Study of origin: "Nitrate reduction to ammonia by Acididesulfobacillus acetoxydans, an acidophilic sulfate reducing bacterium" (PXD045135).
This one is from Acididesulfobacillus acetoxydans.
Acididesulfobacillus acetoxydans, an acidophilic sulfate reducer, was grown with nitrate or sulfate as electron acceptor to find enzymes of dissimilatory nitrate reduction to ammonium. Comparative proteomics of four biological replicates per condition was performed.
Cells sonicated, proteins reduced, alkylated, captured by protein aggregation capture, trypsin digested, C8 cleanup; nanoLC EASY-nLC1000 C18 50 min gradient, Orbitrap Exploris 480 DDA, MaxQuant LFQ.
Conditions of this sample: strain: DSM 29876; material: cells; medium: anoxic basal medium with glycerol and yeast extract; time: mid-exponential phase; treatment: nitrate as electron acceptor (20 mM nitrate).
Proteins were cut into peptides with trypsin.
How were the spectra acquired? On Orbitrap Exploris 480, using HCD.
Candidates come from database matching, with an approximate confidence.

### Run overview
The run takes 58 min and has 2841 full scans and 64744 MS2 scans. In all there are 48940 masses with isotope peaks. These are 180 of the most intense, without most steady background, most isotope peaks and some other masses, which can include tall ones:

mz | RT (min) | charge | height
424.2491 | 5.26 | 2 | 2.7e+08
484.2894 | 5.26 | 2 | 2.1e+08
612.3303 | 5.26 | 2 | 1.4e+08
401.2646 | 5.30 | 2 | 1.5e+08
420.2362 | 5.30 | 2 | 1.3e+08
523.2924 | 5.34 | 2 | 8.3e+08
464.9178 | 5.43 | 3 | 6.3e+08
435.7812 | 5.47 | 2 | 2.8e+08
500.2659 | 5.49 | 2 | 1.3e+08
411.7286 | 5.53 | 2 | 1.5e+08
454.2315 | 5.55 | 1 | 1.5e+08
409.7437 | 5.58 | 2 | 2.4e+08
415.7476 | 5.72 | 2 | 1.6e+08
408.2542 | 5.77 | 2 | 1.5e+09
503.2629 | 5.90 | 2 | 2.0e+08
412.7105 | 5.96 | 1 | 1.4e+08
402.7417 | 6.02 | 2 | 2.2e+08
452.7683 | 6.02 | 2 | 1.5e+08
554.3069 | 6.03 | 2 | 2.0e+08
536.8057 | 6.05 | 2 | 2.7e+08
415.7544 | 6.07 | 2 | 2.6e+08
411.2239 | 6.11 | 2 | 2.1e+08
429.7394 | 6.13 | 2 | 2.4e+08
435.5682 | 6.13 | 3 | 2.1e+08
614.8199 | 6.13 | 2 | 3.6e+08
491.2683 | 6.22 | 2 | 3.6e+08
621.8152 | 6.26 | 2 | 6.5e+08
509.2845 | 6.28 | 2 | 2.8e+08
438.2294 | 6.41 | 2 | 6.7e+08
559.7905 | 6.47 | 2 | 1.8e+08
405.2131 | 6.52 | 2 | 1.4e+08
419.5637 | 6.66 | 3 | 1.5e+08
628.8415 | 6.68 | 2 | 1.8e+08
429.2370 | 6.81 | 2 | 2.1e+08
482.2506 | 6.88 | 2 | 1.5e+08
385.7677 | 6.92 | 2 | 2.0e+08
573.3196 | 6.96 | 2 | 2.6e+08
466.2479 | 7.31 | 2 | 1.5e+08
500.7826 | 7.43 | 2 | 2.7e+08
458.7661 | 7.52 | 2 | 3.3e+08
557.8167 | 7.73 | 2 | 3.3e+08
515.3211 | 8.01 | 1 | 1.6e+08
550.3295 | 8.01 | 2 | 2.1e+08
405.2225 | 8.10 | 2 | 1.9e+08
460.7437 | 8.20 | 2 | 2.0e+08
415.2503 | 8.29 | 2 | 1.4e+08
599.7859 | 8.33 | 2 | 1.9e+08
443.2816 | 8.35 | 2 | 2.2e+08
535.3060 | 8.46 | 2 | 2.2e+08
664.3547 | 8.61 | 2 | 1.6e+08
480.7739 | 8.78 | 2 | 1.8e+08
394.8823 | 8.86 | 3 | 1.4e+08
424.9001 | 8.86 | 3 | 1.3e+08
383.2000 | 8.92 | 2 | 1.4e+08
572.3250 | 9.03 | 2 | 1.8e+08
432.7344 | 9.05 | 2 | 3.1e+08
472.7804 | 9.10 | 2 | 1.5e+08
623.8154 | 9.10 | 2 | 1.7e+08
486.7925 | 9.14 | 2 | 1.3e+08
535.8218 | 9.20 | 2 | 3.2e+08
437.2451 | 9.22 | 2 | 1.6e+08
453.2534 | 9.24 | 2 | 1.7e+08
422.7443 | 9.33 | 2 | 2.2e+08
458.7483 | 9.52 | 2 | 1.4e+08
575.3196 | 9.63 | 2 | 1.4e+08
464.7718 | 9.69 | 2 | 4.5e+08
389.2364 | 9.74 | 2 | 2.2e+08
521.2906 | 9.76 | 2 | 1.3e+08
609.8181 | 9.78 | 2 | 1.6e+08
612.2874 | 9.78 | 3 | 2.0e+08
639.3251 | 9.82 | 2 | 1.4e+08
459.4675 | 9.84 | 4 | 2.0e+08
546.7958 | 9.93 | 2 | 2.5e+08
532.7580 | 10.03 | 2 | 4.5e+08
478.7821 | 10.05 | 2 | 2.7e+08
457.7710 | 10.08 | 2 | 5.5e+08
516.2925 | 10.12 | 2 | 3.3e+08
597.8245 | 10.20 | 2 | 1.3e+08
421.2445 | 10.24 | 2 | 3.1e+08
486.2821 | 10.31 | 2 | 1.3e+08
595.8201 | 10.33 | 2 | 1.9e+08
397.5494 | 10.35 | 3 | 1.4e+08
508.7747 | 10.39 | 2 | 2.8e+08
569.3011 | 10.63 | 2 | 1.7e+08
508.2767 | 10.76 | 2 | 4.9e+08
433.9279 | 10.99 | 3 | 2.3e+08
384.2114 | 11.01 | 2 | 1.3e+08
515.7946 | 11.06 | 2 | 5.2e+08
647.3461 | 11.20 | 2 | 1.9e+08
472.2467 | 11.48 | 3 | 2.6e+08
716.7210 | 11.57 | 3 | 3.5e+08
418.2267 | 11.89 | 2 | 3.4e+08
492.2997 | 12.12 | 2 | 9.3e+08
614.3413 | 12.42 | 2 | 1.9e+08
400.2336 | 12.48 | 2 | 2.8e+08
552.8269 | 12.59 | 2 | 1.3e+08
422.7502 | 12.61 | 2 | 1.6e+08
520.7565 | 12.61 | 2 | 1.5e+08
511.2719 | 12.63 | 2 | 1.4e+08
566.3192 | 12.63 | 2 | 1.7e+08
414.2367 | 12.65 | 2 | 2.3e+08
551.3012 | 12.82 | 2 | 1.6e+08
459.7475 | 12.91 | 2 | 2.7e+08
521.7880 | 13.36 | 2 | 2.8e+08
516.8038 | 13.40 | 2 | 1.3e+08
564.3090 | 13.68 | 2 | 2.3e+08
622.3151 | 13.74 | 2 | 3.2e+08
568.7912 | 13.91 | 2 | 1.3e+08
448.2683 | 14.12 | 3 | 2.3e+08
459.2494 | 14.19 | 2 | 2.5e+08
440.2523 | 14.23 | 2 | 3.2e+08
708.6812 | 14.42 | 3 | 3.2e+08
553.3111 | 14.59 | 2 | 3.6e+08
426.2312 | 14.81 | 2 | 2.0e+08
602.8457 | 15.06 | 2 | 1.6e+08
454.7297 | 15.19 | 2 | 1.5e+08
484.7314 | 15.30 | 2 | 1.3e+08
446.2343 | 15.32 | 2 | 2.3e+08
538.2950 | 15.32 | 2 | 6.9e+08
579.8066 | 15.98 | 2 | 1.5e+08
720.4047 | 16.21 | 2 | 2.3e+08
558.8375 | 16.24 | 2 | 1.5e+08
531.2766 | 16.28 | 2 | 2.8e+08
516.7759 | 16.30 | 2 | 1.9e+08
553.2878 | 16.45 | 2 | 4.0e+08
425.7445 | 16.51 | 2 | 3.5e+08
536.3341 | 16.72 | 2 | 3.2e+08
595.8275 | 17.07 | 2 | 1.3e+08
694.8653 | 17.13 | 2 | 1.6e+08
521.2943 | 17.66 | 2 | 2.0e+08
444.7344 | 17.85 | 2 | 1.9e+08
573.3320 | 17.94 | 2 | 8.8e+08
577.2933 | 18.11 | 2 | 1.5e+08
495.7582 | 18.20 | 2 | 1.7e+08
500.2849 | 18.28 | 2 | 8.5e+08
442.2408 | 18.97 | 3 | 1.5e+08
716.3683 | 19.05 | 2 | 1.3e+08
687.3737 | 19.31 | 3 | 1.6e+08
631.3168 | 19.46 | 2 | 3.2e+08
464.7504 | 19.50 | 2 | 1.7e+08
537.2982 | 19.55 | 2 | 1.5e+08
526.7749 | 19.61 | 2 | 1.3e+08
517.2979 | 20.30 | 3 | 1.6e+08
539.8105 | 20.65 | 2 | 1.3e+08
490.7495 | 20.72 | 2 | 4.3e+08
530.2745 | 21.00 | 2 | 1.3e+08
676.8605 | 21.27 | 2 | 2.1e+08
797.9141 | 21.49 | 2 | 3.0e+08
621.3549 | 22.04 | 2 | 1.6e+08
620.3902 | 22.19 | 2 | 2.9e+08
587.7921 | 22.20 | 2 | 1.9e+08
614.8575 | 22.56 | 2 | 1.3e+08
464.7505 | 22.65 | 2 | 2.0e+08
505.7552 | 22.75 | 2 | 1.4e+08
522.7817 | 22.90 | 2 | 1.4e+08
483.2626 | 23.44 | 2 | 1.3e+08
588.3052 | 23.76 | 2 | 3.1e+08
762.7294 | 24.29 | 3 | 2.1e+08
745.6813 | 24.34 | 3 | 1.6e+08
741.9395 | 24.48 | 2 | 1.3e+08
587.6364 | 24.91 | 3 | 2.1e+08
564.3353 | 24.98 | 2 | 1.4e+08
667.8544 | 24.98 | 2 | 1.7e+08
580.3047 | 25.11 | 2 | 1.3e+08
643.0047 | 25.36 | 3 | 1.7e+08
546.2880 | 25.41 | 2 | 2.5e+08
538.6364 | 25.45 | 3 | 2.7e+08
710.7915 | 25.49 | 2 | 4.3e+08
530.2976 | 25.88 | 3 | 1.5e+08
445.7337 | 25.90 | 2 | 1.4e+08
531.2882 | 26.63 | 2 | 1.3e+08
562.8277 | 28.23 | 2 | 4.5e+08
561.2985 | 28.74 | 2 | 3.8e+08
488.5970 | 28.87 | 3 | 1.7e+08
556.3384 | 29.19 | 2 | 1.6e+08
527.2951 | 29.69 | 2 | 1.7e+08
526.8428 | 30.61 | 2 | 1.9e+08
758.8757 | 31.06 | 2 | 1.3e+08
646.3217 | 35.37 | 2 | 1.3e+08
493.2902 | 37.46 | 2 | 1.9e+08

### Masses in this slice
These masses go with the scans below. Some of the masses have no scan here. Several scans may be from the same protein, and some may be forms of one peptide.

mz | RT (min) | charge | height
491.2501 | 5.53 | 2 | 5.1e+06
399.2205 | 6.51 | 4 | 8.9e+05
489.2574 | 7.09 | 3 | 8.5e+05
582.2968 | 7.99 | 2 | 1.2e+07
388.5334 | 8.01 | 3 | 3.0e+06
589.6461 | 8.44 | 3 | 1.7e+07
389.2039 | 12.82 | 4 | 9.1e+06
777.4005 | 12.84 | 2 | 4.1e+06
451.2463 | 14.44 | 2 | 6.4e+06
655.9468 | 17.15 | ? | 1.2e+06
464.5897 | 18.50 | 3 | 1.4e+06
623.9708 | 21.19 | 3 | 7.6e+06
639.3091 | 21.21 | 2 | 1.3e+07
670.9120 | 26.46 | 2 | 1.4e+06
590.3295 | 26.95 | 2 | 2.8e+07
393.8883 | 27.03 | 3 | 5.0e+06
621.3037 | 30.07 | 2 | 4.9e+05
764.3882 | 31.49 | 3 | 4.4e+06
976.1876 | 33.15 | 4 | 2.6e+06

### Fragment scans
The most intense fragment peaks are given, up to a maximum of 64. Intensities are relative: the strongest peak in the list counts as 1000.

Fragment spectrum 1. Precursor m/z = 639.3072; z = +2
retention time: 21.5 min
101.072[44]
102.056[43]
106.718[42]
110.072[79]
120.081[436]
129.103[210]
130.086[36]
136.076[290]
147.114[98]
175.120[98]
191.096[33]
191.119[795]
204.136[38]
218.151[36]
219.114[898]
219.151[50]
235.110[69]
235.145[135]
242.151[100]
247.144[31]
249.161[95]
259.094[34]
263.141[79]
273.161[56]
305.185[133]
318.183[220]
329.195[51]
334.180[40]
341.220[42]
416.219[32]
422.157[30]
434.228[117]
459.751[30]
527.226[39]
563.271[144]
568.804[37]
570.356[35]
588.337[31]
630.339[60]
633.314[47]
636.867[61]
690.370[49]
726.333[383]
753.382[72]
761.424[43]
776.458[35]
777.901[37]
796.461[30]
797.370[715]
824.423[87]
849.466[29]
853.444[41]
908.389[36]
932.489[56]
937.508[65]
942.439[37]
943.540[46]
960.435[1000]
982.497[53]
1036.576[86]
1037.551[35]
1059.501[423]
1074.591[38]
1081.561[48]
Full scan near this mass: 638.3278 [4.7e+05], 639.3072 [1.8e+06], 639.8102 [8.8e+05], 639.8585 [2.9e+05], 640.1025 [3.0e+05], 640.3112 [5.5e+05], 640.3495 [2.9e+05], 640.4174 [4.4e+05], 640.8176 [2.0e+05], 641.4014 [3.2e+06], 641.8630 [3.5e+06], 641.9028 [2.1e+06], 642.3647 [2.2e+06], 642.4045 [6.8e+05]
Peak labels:
| m/z | ion |
|---|---|
| 147.114 | y1 +K |
| 218.151 | y2 +A |
| 305.185 | y3 +S |
| 434.228 | y4 +E |
| 563.271 | y5 +E |
| 726.333 | y6 +Y |
| 797.370 | y7 +A |
| 960.435 | y8 +Y |
| 1059.501 | y9 +V |
| 219.114 | b2 +AF |
| 318.183 | b3 +V |
| 129.103 | y1-H2O |
| 130.086 | y1-NH3 |
| 416.219 | y4-H2O |
| 191.119 | a2 |
| 219.151 | int FV-CO |
| 235.110 | int YA |
| 235.145 | int VY-CO |
| 247.144 | int FV |
| 259.094 | int EE |
| 263.141 | int VY |
| 334.180 | int VYA |
| 422.157 | int YEE |
| 102.056 | immonium E |
| 120.081 | immonium F |
| 136.076 | immonium Y |
Putative peptide: AFVYAYEESAK
ID confidence: secure

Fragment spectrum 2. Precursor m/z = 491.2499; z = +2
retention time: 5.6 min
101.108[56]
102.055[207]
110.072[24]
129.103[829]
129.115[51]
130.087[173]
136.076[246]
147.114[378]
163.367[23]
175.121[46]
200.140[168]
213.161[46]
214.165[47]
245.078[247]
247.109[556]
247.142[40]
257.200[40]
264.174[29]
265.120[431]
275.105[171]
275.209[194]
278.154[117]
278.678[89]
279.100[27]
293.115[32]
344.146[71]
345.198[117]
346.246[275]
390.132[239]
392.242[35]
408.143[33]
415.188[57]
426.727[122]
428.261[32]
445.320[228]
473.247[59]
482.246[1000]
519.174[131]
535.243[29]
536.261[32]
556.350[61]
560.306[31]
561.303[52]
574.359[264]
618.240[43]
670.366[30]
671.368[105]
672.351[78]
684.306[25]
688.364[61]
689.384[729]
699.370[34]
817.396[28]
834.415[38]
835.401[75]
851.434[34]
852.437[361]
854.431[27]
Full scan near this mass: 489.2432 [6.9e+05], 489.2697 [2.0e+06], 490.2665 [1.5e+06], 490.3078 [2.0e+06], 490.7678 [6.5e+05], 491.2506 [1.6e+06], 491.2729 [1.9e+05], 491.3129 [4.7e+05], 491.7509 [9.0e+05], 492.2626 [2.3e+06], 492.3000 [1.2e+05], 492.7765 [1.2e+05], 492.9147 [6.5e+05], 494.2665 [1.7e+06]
Peak labels:
| m/z | ion |
|---|---|
| 147.114 | y1 +K |
| 275.209 | y2 +K |
| 346.246 | y3 +A |
| 445.320 | y4 +V |
| 574.359 | y5 +E |
| 689.384 | y6 +D |
| 345.198 | y6(2+) |
| 426.727 | y7(2+) +Y |
| 293.115 | b2 +EY |
| 408.143 | b3 +D |
| 129.103 | y1-H2O |
| 130.087 | y1-NH3 |
| 257.200 | y2-H2O |
| 556.350 | y5-H2O |
| 278.678 | y5-H2O(2+) |
| 671.368 | y6-H2O |
| 672.351 | y6-NH3 |
| 275.105 | b2-H2O |
| 390.132 | b3-H2O |
| 519.174 | b4-H2O |
| 618.240 | b5-H2O |
| 102.055 | a1 |
| 265.120 | a2 |
| 482.246 | precursor-H2O(2+) |
| 200.140 | int AK |
| 245.078 | int DE |
| 279.100 | int YD |
| 344.146 | int DEV |
| 415.188 | int DEVA |
| 101.108 | immonium K |
| 136.076 | immonium Y |
Putative peptide: EYDEVAKK
ID confidence: secure

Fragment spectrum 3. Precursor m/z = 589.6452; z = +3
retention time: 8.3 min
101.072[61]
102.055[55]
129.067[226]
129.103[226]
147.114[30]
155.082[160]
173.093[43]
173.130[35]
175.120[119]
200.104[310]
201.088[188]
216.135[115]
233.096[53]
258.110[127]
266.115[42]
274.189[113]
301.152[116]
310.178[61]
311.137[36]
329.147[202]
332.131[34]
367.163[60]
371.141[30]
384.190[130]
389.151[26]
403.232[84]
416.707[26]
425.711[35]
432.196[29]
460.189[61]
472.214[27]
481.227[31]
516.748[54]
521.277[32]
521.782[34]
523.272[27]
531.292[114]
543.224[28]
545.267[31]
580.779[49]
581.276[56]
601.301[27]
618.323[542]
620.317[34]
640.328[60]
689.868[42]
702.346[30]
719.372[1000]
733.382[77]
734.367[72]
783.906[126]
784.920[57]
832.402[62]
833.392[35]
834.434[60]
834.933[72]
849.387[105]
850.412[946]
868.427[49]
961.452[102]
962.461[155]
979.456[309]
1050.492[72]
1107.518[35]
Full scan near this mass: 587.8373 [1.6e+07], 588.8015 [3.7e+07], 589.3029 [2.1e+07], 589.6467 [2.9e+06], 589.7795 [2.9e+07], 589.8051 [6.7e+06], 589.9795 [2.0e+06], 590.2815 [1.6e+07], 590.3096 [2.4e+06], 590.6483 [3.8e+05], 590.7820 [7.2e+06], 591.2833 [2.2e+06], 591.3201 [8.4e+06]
Peak labels:
| m/z | ion |
|---|---|
| 175.120 | y1 +R |
| 521.277 | y8(2+) |
| 640.328 | y10(2+) +TH |
| 689.868 | y11(2+) +V |
| 733.382 | y12(2+) +S |
| 783.906 | y13(2+) +T |
| 834.434 | y14(2+) +T |
| 173.130 | a2 |
| 101.072 | immonium Q |
| 102.055 | immonium E |
| 521.782 | y8(2+) 13C |
| 834.933 | y14(2+) 13C |
Putative peptide: VTTSVTHPDQEQLRR
ID confidence: probable
Apparently also in the isolation window: AGAEMTSQEVR, 2+, precursor 589.78. Ions: b2 129.067, b3 200.104, y2 274.189, b4 329.147, y3 403.232, b5 460.189, y4 531.292, y5 618.323, y6 719.372, y7 850.412, y8 979.456, y9 1050.492, y10 1107.518

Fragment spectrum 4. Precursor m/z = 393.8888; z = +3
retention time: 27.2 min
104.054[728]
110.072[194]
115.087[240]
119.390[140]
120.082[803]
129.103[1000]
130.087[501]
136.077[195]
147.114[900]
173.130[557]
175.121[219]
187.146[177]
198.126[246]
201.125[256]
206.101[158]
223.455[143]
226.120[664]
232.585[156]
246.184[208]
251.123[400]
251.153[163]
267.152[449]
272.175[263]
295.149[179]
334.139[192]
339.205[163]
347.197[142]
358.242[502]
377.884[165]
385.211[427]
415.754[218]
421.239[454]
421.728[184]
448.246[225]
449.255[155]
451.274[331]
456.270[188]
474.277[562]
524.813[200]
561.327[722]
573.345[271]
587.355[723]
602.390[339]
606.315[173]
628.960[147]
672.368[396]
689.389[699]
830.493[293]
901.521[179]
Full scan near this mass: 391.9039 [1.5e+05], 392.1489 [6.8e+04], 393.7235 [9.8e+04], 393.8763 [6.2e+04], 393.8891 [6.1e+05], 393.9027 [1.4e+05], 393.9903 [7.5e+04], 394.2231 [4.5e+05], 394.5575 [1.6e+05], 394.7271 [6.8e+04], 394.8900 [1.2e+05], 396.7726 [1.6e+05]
Peak labels:
| m/z | ion |
|---|---|
| 147.114 | y1 +K |
| 246.184 | y2 +V |
| 602.390 | y5 +KDI |
| 358.242 | y6(2+) +L |
| 830.493 | y7 +D |
| 415.754 | y7(2+) |
| 451.274 | y8(2+) +A |
| 524.813 | y9(2+) +F |
| 129.103 | y1-H2O |
| 130.087 | y1-NH3 |
| 251.123 | a2 |
| 334.139 | int FAD |
| 104.054 | immonium M |
| 120.082 | immonium F |
Putative peptide: MFADLKDIVK
ID confidence: secure

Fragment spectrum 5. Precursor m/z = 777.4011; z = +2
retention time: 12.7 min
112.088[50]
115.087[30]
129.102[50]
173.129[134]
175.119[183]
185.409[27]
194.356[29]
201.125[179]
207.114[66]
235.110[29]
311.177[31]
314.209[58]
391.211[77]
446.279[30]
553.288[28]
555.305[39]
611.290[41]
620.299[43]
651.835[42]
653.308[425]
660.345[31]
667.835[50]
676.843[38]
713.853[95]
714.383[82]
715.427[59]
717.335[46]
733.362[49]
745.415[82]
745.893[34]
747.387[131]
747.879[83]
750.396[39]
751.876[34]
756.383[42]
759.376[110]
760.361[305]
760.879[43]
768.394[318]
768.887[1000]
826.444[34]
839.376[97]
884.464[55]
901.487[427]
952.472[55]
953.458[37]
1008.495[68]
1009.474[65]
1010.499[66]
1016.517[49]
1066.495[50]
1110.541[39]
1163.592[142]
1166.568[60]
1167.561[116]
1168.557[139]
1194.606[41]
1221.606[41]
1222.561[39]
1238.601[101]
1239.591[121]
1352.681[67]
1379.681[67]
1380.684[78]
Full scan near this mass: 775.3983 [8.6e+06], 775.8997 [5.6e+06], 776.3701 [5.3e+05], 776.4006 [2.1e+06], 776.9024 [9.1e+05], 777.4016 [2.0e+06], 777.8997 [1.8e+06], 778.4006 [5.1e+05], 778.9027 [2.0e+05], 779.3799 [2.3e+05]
Peak labels:
| m/z | ion |
|---|---|
| 175.119 | y1 +R |
| 715.427 | y6 |
| 901.487 | y8 +GE |
| 1016.517 | y9 +D |
| 1163.592 | y10 +F |
| 660.345 | y11(2+) +R |
| 235.110 | b2 +AY |
| 391.211 | b3 +R |
| 653.308 | b5 +FD |
| 839.376 | b7 +GE |
| 952.472 | b8 +L |
| 1066.495 | b9 +N |
| 1194.606 | b10 +K |
| 1379.681 | b12 +AN |
| 826.444 | y7-H2O |
| 884.464 | y8-NH3 |
| 651.835 | y11-NH3(2+) |
| 733.362 | y12-NH3(2+) |
| 207.114 | a2 |
| 768.394 | precursor-H2O(2+) |
| 768.887 | precursor-NH3(2+) |
| 112.088 | immonium R-NH3 |
| 1380.684 | b12 13C |
Putative peptide: AYRFDGELNKANR
ID confidence: secure

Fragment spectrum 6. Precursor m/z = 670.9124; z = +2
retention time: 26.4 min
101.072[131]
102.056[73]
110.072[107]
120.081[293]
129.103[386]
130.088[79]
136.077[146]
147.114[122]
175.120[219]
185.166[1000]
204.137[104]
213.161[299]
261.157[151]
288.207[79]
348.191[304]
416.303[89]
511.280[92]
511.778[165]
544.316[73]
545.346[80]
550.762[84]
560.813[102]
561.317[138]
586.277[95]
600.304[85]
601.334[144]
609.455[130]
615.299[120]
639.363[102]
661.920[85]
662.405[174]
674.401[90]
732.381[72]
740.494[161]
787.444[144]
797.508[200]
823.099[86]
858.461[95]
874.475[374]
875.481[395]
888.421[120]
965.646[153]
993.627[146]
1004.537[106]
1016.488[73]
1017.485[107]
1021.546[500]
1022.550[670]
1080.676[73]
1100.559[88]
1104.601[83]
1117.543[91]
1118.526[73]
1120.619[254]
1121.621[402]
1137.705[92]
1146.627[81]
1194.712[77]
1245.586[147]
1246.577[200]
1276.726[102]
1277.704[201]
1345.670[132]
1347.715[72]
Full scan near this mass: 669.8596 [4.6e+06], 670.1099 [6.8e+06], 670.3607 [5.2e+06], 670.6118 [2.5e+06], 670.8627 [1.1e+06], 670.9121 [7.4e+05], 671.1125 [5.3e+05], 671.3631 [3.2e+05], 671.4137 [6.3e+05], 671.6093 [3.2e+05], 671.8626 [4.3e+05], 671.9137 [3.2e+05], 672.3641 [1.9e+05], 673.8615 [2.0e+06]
Peak labels:
| m/z | ion |
|---|---|
| 147.114 | y1 +K |
| 204.137 | y2 +G |
| 261.157 | y3 +G |
| 348.191 | y4 +S |
| 544.316 | y6 +PV |
| 601.334 | y7 +G |
| 732.381 | y8 +M |
| 609.455 | b5 |
| 740.494 | b6 +M |
| 797.508 | b7 +G |
| 993.627 | b9 +PV |
| 1080.676 | b10 +S |
| 1137.705 | b11 +G |
| 1194.712 | b12 +G |
| 129.103 | y1-H2O |
| 130.088 | y1-NH3 |
| 965.646 | a9 |
| 661.920 | precursor-H2O(2+) |
| 662.405 | precursor-NH3(2+) |
Putative peptide: RILLLMGPVSGGK
ID confidence: secure

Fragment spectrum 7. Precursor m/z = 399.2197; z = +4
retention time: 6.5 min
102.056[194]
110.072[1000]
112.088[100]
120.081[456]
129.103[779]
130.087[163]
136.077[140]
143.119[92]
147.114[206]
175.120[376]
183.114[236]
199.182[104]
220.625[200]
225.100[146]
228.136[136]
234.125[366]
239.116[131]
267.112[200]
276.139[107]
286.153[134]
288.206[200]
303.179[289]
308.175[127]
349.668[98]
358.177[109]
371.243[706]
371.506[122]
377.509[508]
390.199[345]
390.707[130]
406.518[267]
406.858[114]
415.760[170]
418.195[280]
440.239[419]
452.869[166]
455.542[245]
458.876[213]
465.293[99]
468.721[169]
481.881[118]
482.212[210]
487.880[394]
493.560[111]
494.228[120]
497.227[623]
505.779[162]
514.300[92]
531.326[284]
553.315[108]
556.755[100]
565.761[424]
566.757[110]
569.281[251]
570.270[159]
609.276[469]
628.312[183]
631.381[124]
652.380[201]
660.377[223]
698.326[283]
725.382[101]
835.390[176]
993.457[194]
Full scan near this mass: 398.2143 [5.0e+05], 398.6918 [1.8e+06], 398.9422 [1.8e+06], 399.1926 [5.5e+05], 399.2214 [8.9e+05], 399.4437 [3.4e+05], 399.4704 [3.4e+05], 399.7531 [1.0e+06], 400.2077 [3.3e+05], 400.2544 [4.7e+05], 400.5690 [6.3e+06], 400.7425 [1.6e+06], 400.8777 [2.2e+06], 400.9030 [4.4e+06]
Peak labels:
| m/z | ion |
|---|---|
| 147.114 | y1 +K |
| 631.381 | y5 |
| 415.760 | y7(2+) +AK |
| 465.293 | y8(2+) +V |
| 835.390 | b7 |
| 418.195 | b7(2+) |
| 129.103 | y1-H2O |
| 130.087 | y1-NH3 |
| 371.243 | y6-H2O(2+) |
| 102.056 | immonium E |
| 136.077 | immonium Y |
Putative peptide: KEYDEVAKKEVQK
ID confidence: probable
Apparently also in the isolation window: LNFSHGTHEEHGAR, 4+, precursor 398.69. Ions: y1 175.120, b2 228.136, y3 303.179, y4 440.239, y5 569.281, y6 698.326, y9 993.457

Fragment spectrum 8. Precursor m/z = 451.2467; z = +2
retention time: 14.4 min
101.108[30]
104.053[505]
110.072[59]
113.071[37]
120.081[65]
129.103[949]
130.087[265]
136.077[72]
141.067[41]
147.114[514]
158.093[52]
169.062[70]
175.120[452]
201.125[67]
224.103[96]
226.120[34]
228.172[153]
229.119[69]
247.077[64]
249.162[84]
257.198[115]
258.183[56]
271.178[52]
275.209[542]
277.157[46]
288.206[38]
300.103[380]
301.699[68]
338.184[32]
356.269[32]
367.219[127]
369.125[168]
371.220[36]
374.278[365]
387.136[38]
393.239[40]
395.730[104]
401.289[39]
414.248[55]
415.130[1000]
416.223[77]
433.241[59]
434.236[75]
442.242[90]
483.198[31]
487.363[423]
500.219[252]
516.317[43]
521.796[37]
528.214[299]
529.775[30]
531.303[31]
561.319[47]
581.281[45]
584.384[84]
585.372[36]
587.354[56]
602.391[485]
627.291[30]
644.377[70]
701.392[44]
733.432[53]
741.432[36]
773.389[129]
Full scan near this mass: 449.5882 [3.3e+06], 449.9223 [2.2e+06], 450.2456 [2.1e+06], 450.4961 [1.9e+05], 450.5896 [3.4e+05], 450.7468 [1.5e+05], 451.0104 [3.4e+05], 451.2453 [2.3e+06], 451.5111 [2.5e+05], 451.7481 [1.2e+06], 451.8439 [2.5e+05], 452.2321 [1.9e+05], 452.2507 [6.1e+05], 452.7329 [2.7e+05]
Peak labels:
| m/z | ion |
|---|---|
| 147.114 | y1 +K |
| 275.209 | y2 +K |
| 374.278 | y3 +V |
| 487.363 | y4 +L |
| 602.391 | y5 +D |
| 301.699 | y5(2+) |
| 733.432 | y6 +M |
| 367.219 | y6(2+) |
| 395.730 | y7(2+) +G |
| 169.062 | b2 +[Gln->pyro-Glu]-QG |
| 300.103 | b3 +M |
| 415.130 | b4 +D |
| 528.214 | b5 +L |
| 129.103 | y1-H2O |
| 130.087 | y1-NH3 |
| 257.198 | y2-H2O |
| 258.183 | y2-NH3 |
| 356.269 | y3-H2O |
| 584.384 | y5-H2O |
| 141.067 | a2 |
| 387.136 | a4 |
| 500.219 | a5 |
| 442.242 | precursor-H2O(2+) |
| 201.125 | int DL-CO |
| 228.172 | int VK |
| 229.119 | int DL |
| 247.077 | int MD |
| 101.108 | immonium K |
| 104.053 | immonium M |
Putative peptide: [Gln->pyro-Glu]-QGMDLVKK
ID confidence: secure
Apparently also in the isolation window: RVSAFKEKNPGADIIR, 4+, precursor 451.01. Ions: y1 175.120, y2 288.206, y3 401.289, b4 414.248, y4 516.317, b5 561.319, y5 587.354, y6 644.377, y7 741.432

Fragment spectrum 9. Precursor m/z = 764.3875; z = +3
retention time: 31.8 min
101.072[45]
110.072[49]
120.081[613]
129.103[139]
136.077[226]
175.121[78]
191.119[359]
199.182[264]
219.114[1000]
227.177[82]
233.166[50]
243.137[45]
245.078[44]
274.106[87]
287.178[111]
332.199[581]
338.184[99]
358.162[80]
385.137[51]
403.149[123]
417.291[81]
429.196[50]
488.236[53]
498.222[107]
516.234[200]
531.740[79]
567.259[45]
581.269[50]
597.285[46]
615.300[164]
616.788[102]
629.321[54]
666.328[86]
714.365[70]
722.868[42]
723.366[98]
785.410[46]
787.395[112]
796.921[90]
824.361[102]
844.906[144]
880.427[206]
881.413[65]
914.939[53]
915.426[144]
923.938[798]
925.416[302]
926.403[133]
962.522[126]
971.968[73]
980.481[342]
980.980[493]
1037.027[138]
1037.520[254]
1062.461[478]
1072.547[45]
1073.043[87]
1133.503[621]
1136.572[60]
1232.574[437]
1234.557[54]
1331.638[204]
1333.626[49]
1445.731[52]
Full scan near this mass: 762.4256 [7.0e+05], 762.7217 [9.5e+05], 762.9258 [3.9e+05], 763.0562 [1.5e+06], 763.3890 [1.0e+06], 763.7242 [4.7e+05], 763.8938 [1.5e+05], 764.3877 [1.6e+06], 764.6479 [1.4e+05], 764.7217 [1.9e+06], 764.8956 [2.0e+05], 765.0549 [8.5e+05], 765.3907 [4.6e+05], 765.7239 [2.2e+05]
Peak labels:
| m/z | ion |
|---|---|
| 175.121 | y1 +R |
| 338.184 | y2 +Y |
| 581.269 | y4 +NE |
| 824.361 | y6 +NE |
| 925.416 | y7 +T |
| 1062.461 | y8 +H |
| 531.740 | y8(2+) |
| 1133.503 | y9 +A |
| 567.259 | y9(2+) |
| 1232.574 | y10 +V |
| 616.788 | y10(2+) |
| 1331.638 | y11 +V |
| 666.328 | y11(2+) |
| 722.868 | y12(2+) +L |
| 787.395 | y13(2+) +E |
| 844.906 | y14(2+) +D |
| 880.427 | y15(2+) +A |
| 923.938 | y16(2+) +S |
| 980.481 | y17(2+) +I |
| 1037.027 | y18(2+) +L |
| 1072.547 | y19(2+) +A |
| 219.114 | b2 +FA |
| 332.199 | b3 +L |
| 714.365 | y12-NH3(2+) |
| 914.939 | y16-H2O(2+) |
| 915.426 | y16-NH3(2+) |
| 971.968 | y17-NH3(2+) |
| 191.119 | a2 |
| 199.182 | int LI-CO |
| 227.177 | int LI |
| 243.137 | int EL |
| 245.078 | int DE |
| 274.106 | int SAD |
| 358.162 | int DEL |
| 403.149 | int SADE |
| 110.072 | immonium H |
| 120.081 | immonium F |
| 136.077 | immonium Y |
| 980.980 | y17(2+) 13C |
| 1037.520 | y18(2+) 13C |
| 1073.043 | y19(2+) 13C |
Putative peptide: FALISADELVVAHTNENEYR
ID confidence: secure

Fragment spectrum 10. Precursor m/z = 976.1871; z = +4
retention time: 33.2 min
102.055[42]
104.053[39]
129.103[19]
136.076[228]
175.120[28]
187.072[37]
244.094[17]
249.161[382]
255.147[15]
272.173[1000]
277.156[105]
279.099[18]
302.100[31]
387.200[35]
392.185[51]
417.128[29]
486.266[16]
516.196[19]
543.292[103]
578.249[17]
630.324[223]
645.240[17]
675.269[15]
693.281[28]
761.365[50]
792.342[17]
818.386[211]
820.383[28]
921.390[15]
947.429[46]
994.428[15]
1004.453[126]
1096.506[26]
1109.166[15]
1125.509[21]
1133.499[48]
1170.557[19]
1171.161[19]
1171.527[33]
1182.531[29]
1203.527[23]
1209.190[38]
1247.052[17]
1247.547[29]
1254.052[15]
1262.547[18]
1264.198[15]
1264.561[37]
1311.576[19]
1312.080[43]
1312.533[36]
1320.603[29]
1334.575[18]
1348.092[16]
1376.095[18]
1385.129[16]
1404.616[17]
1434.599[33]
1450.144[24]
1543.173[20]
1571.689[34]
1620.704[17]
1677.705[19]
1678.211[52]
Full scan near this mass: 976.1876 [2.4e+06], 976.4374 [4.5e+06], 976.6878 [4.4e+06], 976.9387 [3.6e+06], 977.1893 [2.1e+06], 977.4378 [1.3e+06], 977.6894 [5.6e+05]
Peak labels:
| m/z | ion |
|---|---|
| 175.120 | y1 +R |
| 272.173 | y2 +P |
| 387.200 | y3 +D |
| 486.266 | y4 +V |
| 543.292 | y5 +G |
| 630.324 | y6 +S |
| 761.365 | y7 +M |
| 818.386 | y8 +G |
| 947.429 | y9 +E |
| 1004.453 | y10 +G |
| 1133.499 | y11 +E |
| 1262.547 | y12 +E |
| 1434.599 | y14 +GD |
| 1209.190 | y33(3+) |
| 277.156 | b2 +LY |
| 392.185 | b3 +D |
| 578.249 | b5 +GE |
| 693.281 | b6 +D |
| 792.342 | b7 +V |
| 921.390 | b8 +E |
| 1320.603 | b23(2+) |
| 1385.129 | b24(2+) +E |
| 255.147 | y2-NH3 |
| 675.269 | b6-H2O |
| 1311.576 | b23-H2O(2+) |
| 1312.080 | b23-NH3(2+) |
| 1376.095 | b24-H2O(2+) |
| 249.161 | a2 |
| 187.072 | int GE |
| 244.094 | int GEG |
| 279.099 | int YD |
| 302.100 | int DGE |
| 417.128 | int DGED |
| 102.055 | immonium E |
| 104.053 | immonium M |
| 136.076 | immonium Y |
Putative peptide: LYDGEDVEGFNQKDLKDLMQEGDEEGEGMSGVDPR
ID confidence: secure

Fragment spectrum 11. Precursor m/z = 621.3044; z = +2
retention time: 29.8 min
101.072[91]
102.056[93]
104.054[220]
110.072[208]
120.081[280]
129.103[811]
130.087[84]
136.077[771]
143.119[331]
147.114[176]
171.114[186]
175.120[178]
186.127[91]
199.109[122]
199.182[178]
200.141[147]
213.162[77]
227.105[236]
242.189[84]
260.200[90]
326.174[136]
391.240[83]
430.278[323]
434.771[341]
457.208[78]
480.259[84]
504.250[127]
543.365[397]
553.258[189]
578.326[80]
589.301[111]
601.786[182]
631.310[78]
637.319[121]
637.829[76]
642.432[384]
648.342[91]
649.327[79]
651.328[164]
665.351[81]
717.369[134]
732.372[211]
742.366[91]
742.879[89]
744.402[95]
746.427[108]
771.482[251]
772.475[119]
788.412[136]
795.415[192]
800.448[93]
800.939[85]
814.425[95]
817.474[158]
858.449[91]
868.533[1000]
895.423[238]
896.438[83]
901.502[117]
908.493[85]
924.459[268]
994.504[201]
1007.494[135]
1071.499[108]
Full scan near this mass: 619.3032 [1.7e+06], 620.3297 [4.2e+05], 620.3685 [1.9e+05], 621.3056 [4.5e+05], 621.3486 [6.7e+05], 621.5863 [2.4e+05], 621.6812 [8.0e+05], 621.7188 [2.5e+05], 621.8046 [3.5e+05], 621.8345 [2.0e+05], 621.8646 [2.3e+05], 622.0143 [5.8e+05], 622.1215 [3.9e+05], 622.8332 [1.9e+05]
Peak labels:
| m/z | ion |
|---|---|
| 147.114 | y1 +K |
| 260.200 | y2 +L |
| 391.240 | y3 +M |
| 648.342 | y5 +QE |
| 795.415 | y6 +F |
| 924.459 | y7 +E |
| 1071.499 | y8 +M[Oxidation] |
| 171.114 | b2 +GL |
| 129.103 | y1-H2O |
| 130.087 | y1-NH3 |
| 242.189 | y2-H2O |
| 631.310 | y5-NH3 |
| 1007.494 | y8-CH4SO |
| 143.119 | a2 |
| 589.301 | precursor-CH4SO(2+) |
| 101.072 | immonium Q |
| 102.056 | immonium E |
| 104.054 | immonium M |
| 120.081 | immonium F |
Putative peptide: GLM[Oxidation]EFQEMLK
ID confidence: secure
Apparently also in the isolation window: FKNNEVYVPEVLIAAR, 3+, precursor 621.35. Ions: y1 175.120, y4 430.278, y5 543.365, y6 642.432, b6 732.372, y7 771.482, y8 868.533, b8 994.504

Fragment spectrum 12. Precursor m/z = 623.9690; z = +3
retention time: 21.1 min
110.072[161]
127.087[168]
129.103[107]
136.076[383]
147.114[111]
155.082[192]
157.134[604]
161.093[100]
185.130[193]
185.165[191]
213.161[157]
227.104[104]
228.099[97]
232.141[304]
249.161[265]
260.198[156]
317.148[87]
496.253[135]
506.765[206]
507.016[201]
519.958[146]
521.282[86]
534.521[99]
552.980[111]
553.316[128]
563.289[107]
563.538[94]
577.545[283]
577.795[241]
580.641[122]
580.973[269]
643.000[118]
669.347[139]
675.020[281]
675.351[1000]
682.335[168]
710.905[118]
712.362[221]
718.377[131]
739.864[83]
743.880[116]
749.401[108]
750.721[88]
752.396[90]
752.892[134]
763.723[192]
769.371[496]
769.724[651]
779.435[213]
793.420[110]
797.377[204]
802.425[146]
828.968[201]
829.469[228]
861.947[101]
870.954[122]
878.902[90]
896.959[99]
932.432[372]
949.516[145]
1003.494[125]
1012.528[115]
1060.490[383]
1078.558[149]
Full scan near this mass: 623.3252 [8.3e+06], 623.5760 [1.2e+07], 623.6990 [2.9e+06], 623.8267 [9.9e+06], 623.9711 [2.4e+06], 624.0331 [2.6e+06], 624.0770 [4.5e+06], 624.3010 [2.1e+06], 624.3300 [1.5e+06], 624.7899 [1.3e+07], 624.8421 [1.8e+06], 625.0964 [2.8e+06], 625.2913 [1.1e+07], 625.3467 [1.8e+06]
Peak labels:
| m/z | ion |
|---|---|
| 147.114 | y1 +K |
| 260.198 | y2 +L |
| 949.516 | y8 |
| 1078.558 | y9 +E |
| 739.864 | y13(2+) |
| 797.377 | y14(2+) +D |
| 878.902 | y15(2+) +Y |
| 129.103 | y1-H2O |
| 249.161 | a2 |
| 136.076 | immonium Y |
Putative peptide: LYDGEDVEGFNQKDLK
ID confidence: probable
Apparently also in the isolation window: TSGAYSWGTYR, 2+, precursor 624.79. Ions: b4 317.148, y4 496.253, y5 682.335, y6 769.371, y7 932.432, y9 1060.490

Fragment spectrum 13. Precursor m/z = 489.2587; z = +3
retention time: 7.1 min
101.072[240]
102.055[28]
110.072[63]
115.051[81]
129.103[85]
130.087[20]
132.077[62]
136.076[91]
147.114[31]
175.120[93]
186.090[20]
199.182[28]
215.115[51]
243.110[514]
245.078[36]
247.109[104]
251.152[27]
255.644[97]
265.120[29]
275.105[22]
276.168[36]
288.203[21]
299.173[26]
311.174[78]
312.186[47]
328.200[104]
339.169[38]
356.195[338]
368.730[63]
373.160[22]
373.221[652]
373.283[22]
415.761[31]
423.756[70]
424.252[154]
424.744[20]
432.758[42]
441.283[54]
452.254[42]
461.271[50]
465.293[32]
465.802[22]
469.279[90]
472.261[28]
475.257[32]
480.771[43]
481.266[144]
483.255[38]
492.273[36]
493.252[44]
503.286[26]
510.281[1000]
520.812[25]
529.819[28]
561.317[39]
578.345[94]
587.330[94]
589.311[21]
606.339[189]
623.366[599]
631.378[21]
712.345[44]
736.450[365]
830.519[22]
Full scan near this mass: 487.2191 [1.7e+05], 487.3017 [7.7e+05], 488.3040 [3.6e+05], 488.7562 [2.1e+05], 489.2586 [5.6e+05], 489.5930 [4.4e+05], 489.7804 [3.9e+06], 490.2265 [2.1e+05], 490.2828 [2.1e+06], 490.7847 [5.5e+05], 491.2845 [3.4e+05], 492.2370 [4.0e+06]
Against scan 7, this peptide measures about 128.10 Da lighter. Recurring here: scan 7's y1, y5, y7(2+) and y8(2+).
Peak labels:
| m/z | ion |
|---|---|
| 147.114 | y1 +K |
| 503.286 | y4 +EVQ |
| 631.378 | y5 +K |
| 830.519 | y7 +AK |
| 415.761 | y7(2+) |
| 465.293 | y8(2+) +V |
| 529.819 | y9(2+) +E |
| 587.330 | y10(2+) +D |
| 129.103 | y1-H2O |
| 130.087 | y1-NH3 |
| 520.812 | y9-H2O(2+) |
| 275.105 | b2-H2O |
| 102.055 | a1 |
| 265.120 | a2 |
| 483.255 | precursor-H2O(3+) |
| 101.072 | immonium Q |
| 136.076 | immonium Y |
Putative peptide: EYDEVAKKEVQK
ID confidence: probable
Apparently also in the isolation window: GGQLIHPTR, 2+, precursor 489.78. Ions: b2 115.051, y1 175.120, b3 243.110, y2 276.168, b4 356.195, y3 373.221, b5 469.279, y4 510.281, b6 606.339, y5 623.366, y6 736.450

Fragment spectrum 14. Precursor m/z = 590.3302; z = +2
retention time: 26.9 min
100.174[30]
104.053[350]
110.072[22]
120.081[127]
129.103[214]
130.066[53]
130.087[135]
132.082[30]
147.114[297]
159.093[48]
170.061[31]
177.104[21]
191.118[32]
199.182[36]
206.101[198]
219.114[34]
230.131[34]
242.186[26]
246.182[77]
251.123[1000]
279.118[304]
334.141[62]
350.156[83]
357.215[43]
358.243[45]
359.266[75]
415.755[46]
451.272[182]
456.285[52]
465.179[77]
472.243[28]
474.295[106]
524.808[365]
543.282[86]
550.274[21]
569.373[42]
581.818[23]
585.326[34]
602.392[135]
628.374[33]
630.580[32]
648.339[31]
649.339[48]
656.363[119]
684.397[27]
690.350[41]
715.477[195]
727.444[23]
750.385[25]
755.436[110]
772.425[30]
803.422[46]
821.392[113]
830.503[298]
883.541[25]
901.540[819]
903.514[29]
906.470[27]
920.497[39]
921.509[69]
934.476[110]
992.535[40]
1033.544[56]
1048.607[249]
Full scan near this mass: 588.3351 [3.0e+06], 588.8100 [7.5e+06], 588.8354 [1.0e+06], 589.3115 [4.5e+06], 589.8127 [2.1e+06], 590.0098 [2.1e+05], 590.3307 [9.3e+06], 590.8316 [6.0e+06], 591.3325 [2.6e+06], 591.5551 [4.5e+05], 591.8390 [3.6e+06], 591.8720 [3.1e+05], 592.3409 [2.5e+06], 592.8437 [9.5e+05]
The same neutral mass as scan 4, in a different charge state and at about the same time. Recurring here: that scan's y1, y2, y5, y6(2+), y7, y7(2+), y8(2+) and y9(2+).
Peak labels:
| m/z | ion |
|---|---|
| 147.114 | y1 +K |
| 246.182 | y2 +V |
| 359.266 | y3 +I |
| 474.295 | y4 +D |
| 602.392 | y5 +K |
| 715.477 | y6 +L |
| 358.243 | y6(2+) |
| 830.503 | y7 +D |
| 415.755 | y7(2+) |
| 901.540 | y8 +A |
| 451.272 | y8(2+) |
| 1048.607 | y9 +F |
| 524.808 | y9(2+) |
| 279.118 | b2 +MF |
| 350.156 | b3 +A |
| 465.179 | b4 +D |
| 821.392 | b7 +LKD |
| 934.476 | b8 +I |
| 1033.544 | b9 +V |
| 129.103 | y1-H2O |
| 130.087 | y1-NH3 |
| 456.285 | y4-H2O |
| 251.123 | a2 |
| 581.818 | precursor-NH3(2+) |
| 191.118 | int FA-CO |
| 219.114 | int FA |
| 242.186 | int LK |
| 334.141 | int FAD |
| 357.215 | int DLK |
| 472.243 | int DLKD |
| 104.053 | immonium M |
| 120.081 | immonium F |
Putative peptide: MFADLKDIVK
ID confidence: secure

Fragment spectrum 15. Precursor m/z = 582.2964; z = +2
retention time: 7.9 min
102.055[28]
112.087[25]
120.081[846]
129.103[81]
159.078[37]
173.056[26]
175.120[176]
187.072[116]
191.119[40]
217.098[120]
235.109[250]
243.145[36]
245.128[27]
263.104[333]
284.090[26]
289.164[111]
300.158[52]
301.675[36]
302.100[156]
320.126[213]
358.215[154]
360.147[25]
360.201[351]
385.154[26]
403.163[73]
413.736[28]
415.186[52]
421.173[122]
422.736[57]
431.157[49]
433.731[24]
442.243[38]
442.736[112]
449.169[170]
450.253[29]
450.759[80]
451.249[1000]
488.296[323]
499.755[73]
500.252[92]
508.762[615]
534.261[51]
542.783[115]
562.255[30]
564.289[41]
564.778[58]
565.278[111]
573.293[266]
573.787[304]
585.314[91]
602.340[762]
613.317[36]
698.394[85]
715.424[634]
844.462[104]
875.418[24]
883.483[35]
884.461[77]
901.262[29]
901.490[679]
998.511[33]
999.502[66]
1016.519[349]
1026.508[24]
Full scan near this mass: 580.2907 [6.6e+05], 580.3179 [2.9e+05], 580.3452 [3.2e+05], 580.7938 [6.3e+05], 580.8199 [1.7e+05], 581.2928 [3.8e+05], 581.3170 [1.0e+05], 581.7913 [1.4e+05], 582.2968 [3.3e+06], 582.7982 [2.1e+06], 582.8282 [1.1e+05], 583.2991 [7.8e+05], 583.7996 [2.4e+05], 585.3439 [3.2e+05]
Against scan 5, this peptide measures about 390.21 Da lighter. Recurring here: that scan's y1, y6, y8 and y9. Shifted by that mass: that scan's b5 to 263.104 (b2 here), b7 to 449.169 (b4 here), b8 to 562.255 (b5 here).
Peak labels:
| m/z | ion |
|---|---|
| 175.120 | y1 +R |
| 289.164 | y2 +N |
| 360.201 | y3 +A |
| 488.296 | y4 +K |
| 602.340 | y5 +N |
| 301.675 | y5(2+) |
| 715.424 | y6 +L |
| 358.215 | y6(2+) |
| 844.462 | y7 +E |
| 422.736 | y7(2+) |
| 901.490 | y8 +G |
| 451.249 | y8(2+) |
| 1016.519 | y9 +D |
| 508.762 | y9(2+) |
| 263.104 | b2 +FD |
| 320.126 | b3 +G |
| 449.169 | b4 +E |
| 562.255 | b5 +L |
| 585.314 | y5-NH3 |
| 698.394 | y6-NH3 |
| 413.736 | y7-H2O(2+) |
| 883.483 | y8-H2O |
| 884.461 | y8-NH3 |
| 442.243 | y8-H2O(2+) |
| 442.736 | y8-NH3(2+) |
| 998.511 | y9-H2O |
| 499.755 | y9-H2O(2+) |
| 500.252 | y9-NH3(2+) |
| 431.157 | b4-H2O |
| 235.109 | a2 |
| 421.173 | a4 |
| 534.261 | a5 |
| 573.293 | precursor-H2O(2+) |
| 573.787 | precursor-NH3(2+) |
| 159.078 | int GE-CO |
| 173.056 | int DG |
| 187.072 | int GE |
| 243.145 | int NK |
| 284.090 | int DGE-H2O |
| 300.158 | int GEL |
| 302.100 | int DGE |
| 415.186 | int DGEL |
| 102.055 | immonium E |
| 112.087 | immonium R-NH3 |
| 120.081 | immonium F |
Putative peptide: FDGELNKANR
ID confidence: secure

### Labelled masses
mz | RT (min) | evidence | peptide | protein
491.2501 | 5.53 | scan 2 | EYDEVAKK | PrkA serine protein kinase C-terminal domain (A0A8S0XBH5)
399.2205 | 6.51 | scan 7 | KEYDEVAKKEVQK | PrkA serine protein kinase C-terminal domain (A0A8S0XBH5)
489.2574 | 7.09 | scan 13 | EYDEVAKKEVQK | PrkA serine protein kinase C-terminal domain (A0A8S0XBH5)
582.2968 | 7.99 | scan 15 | FDGELNKANR | PrkA serine protein kinase C-terminal domain (A0A8S0XBH5)
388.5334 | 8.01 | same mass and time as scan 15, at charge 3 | FDGELNKANR | PrkA serine protein kinase C-terminal domain (A0A8S0XBH5)
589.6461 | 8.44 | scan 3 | VTTSVTHPDQEQLRR | PrkA serine protein kinase C-terminal domain (A0A8S0XBH5)
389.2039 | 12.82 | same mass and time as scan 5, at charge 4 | AYRFDGELNKANR | PrkA serine protein kinase C-terminal domain (A0A8S0XBH5)
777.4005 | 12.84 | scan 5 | AYRFDGELNKANR | PrkA serine protein kinase C-terminal domain (A0A8S0XBH5)
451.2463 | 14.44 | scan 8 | [Gln->pyro-Glu]-QGMDLVKK | PrkA serine protein kinase C-terminal domain (A0A8S0XBH5)
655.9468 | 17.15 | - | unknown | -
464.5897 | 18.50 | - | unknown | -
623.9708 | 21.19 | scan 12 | LYDGEDVEGFNQKDLK | PrkA serine protein kinase C-terminal domain (A0A8S0XBH5)
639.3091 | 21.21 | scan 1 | AFVYAYEESAK | PrkA serine protein kinase C-terminal domain (A0A8S0XBH5)
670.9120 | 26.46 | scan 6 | RILLLMGPVSGGK | PrkA serine protein kinase C-terminal domain (A0A8S0XBH5)
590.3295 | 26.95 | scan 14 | MFADLKDIVK | PrkA serine protein kinase C-terminal domain (A0A8S0XBH5)
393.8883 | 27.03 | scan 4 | MFADLKDIVK | PrkA serine protein kinase C-terminal domain (A0A8S0XBH5)
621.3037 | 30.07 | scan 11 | GLM[Oxidation]EFQEMLK | PrkA serine protein kinase C-terminal domain (A0A8S0XBH5)
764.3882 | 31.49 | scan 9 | FALISADELVVAHTNENEYR | PrkA serine protein kinase C-terminal domain (A0A8S0XBH5)
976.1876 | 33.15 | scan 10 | LYDGEDVEGFNQKDLKDLMQEGDEEGEGMSGVDPR | PrkA serine protein kinase C-terminal domain (A0A8S0XBH5)

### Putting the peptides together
- Scans 1, 2, 3, 4, 5, 6, 7, 8, 9, 10, 11, 12, 13, 14 and 15: 14 peptides of PrkA serine protein kinase C-terminal domain (DEACI_1900, A0A8S0XBH5). These scans cover residues 96-108, 236-258, 281-300, 370-377, 380-414, 468-491 and 577-601 of its 633 residues.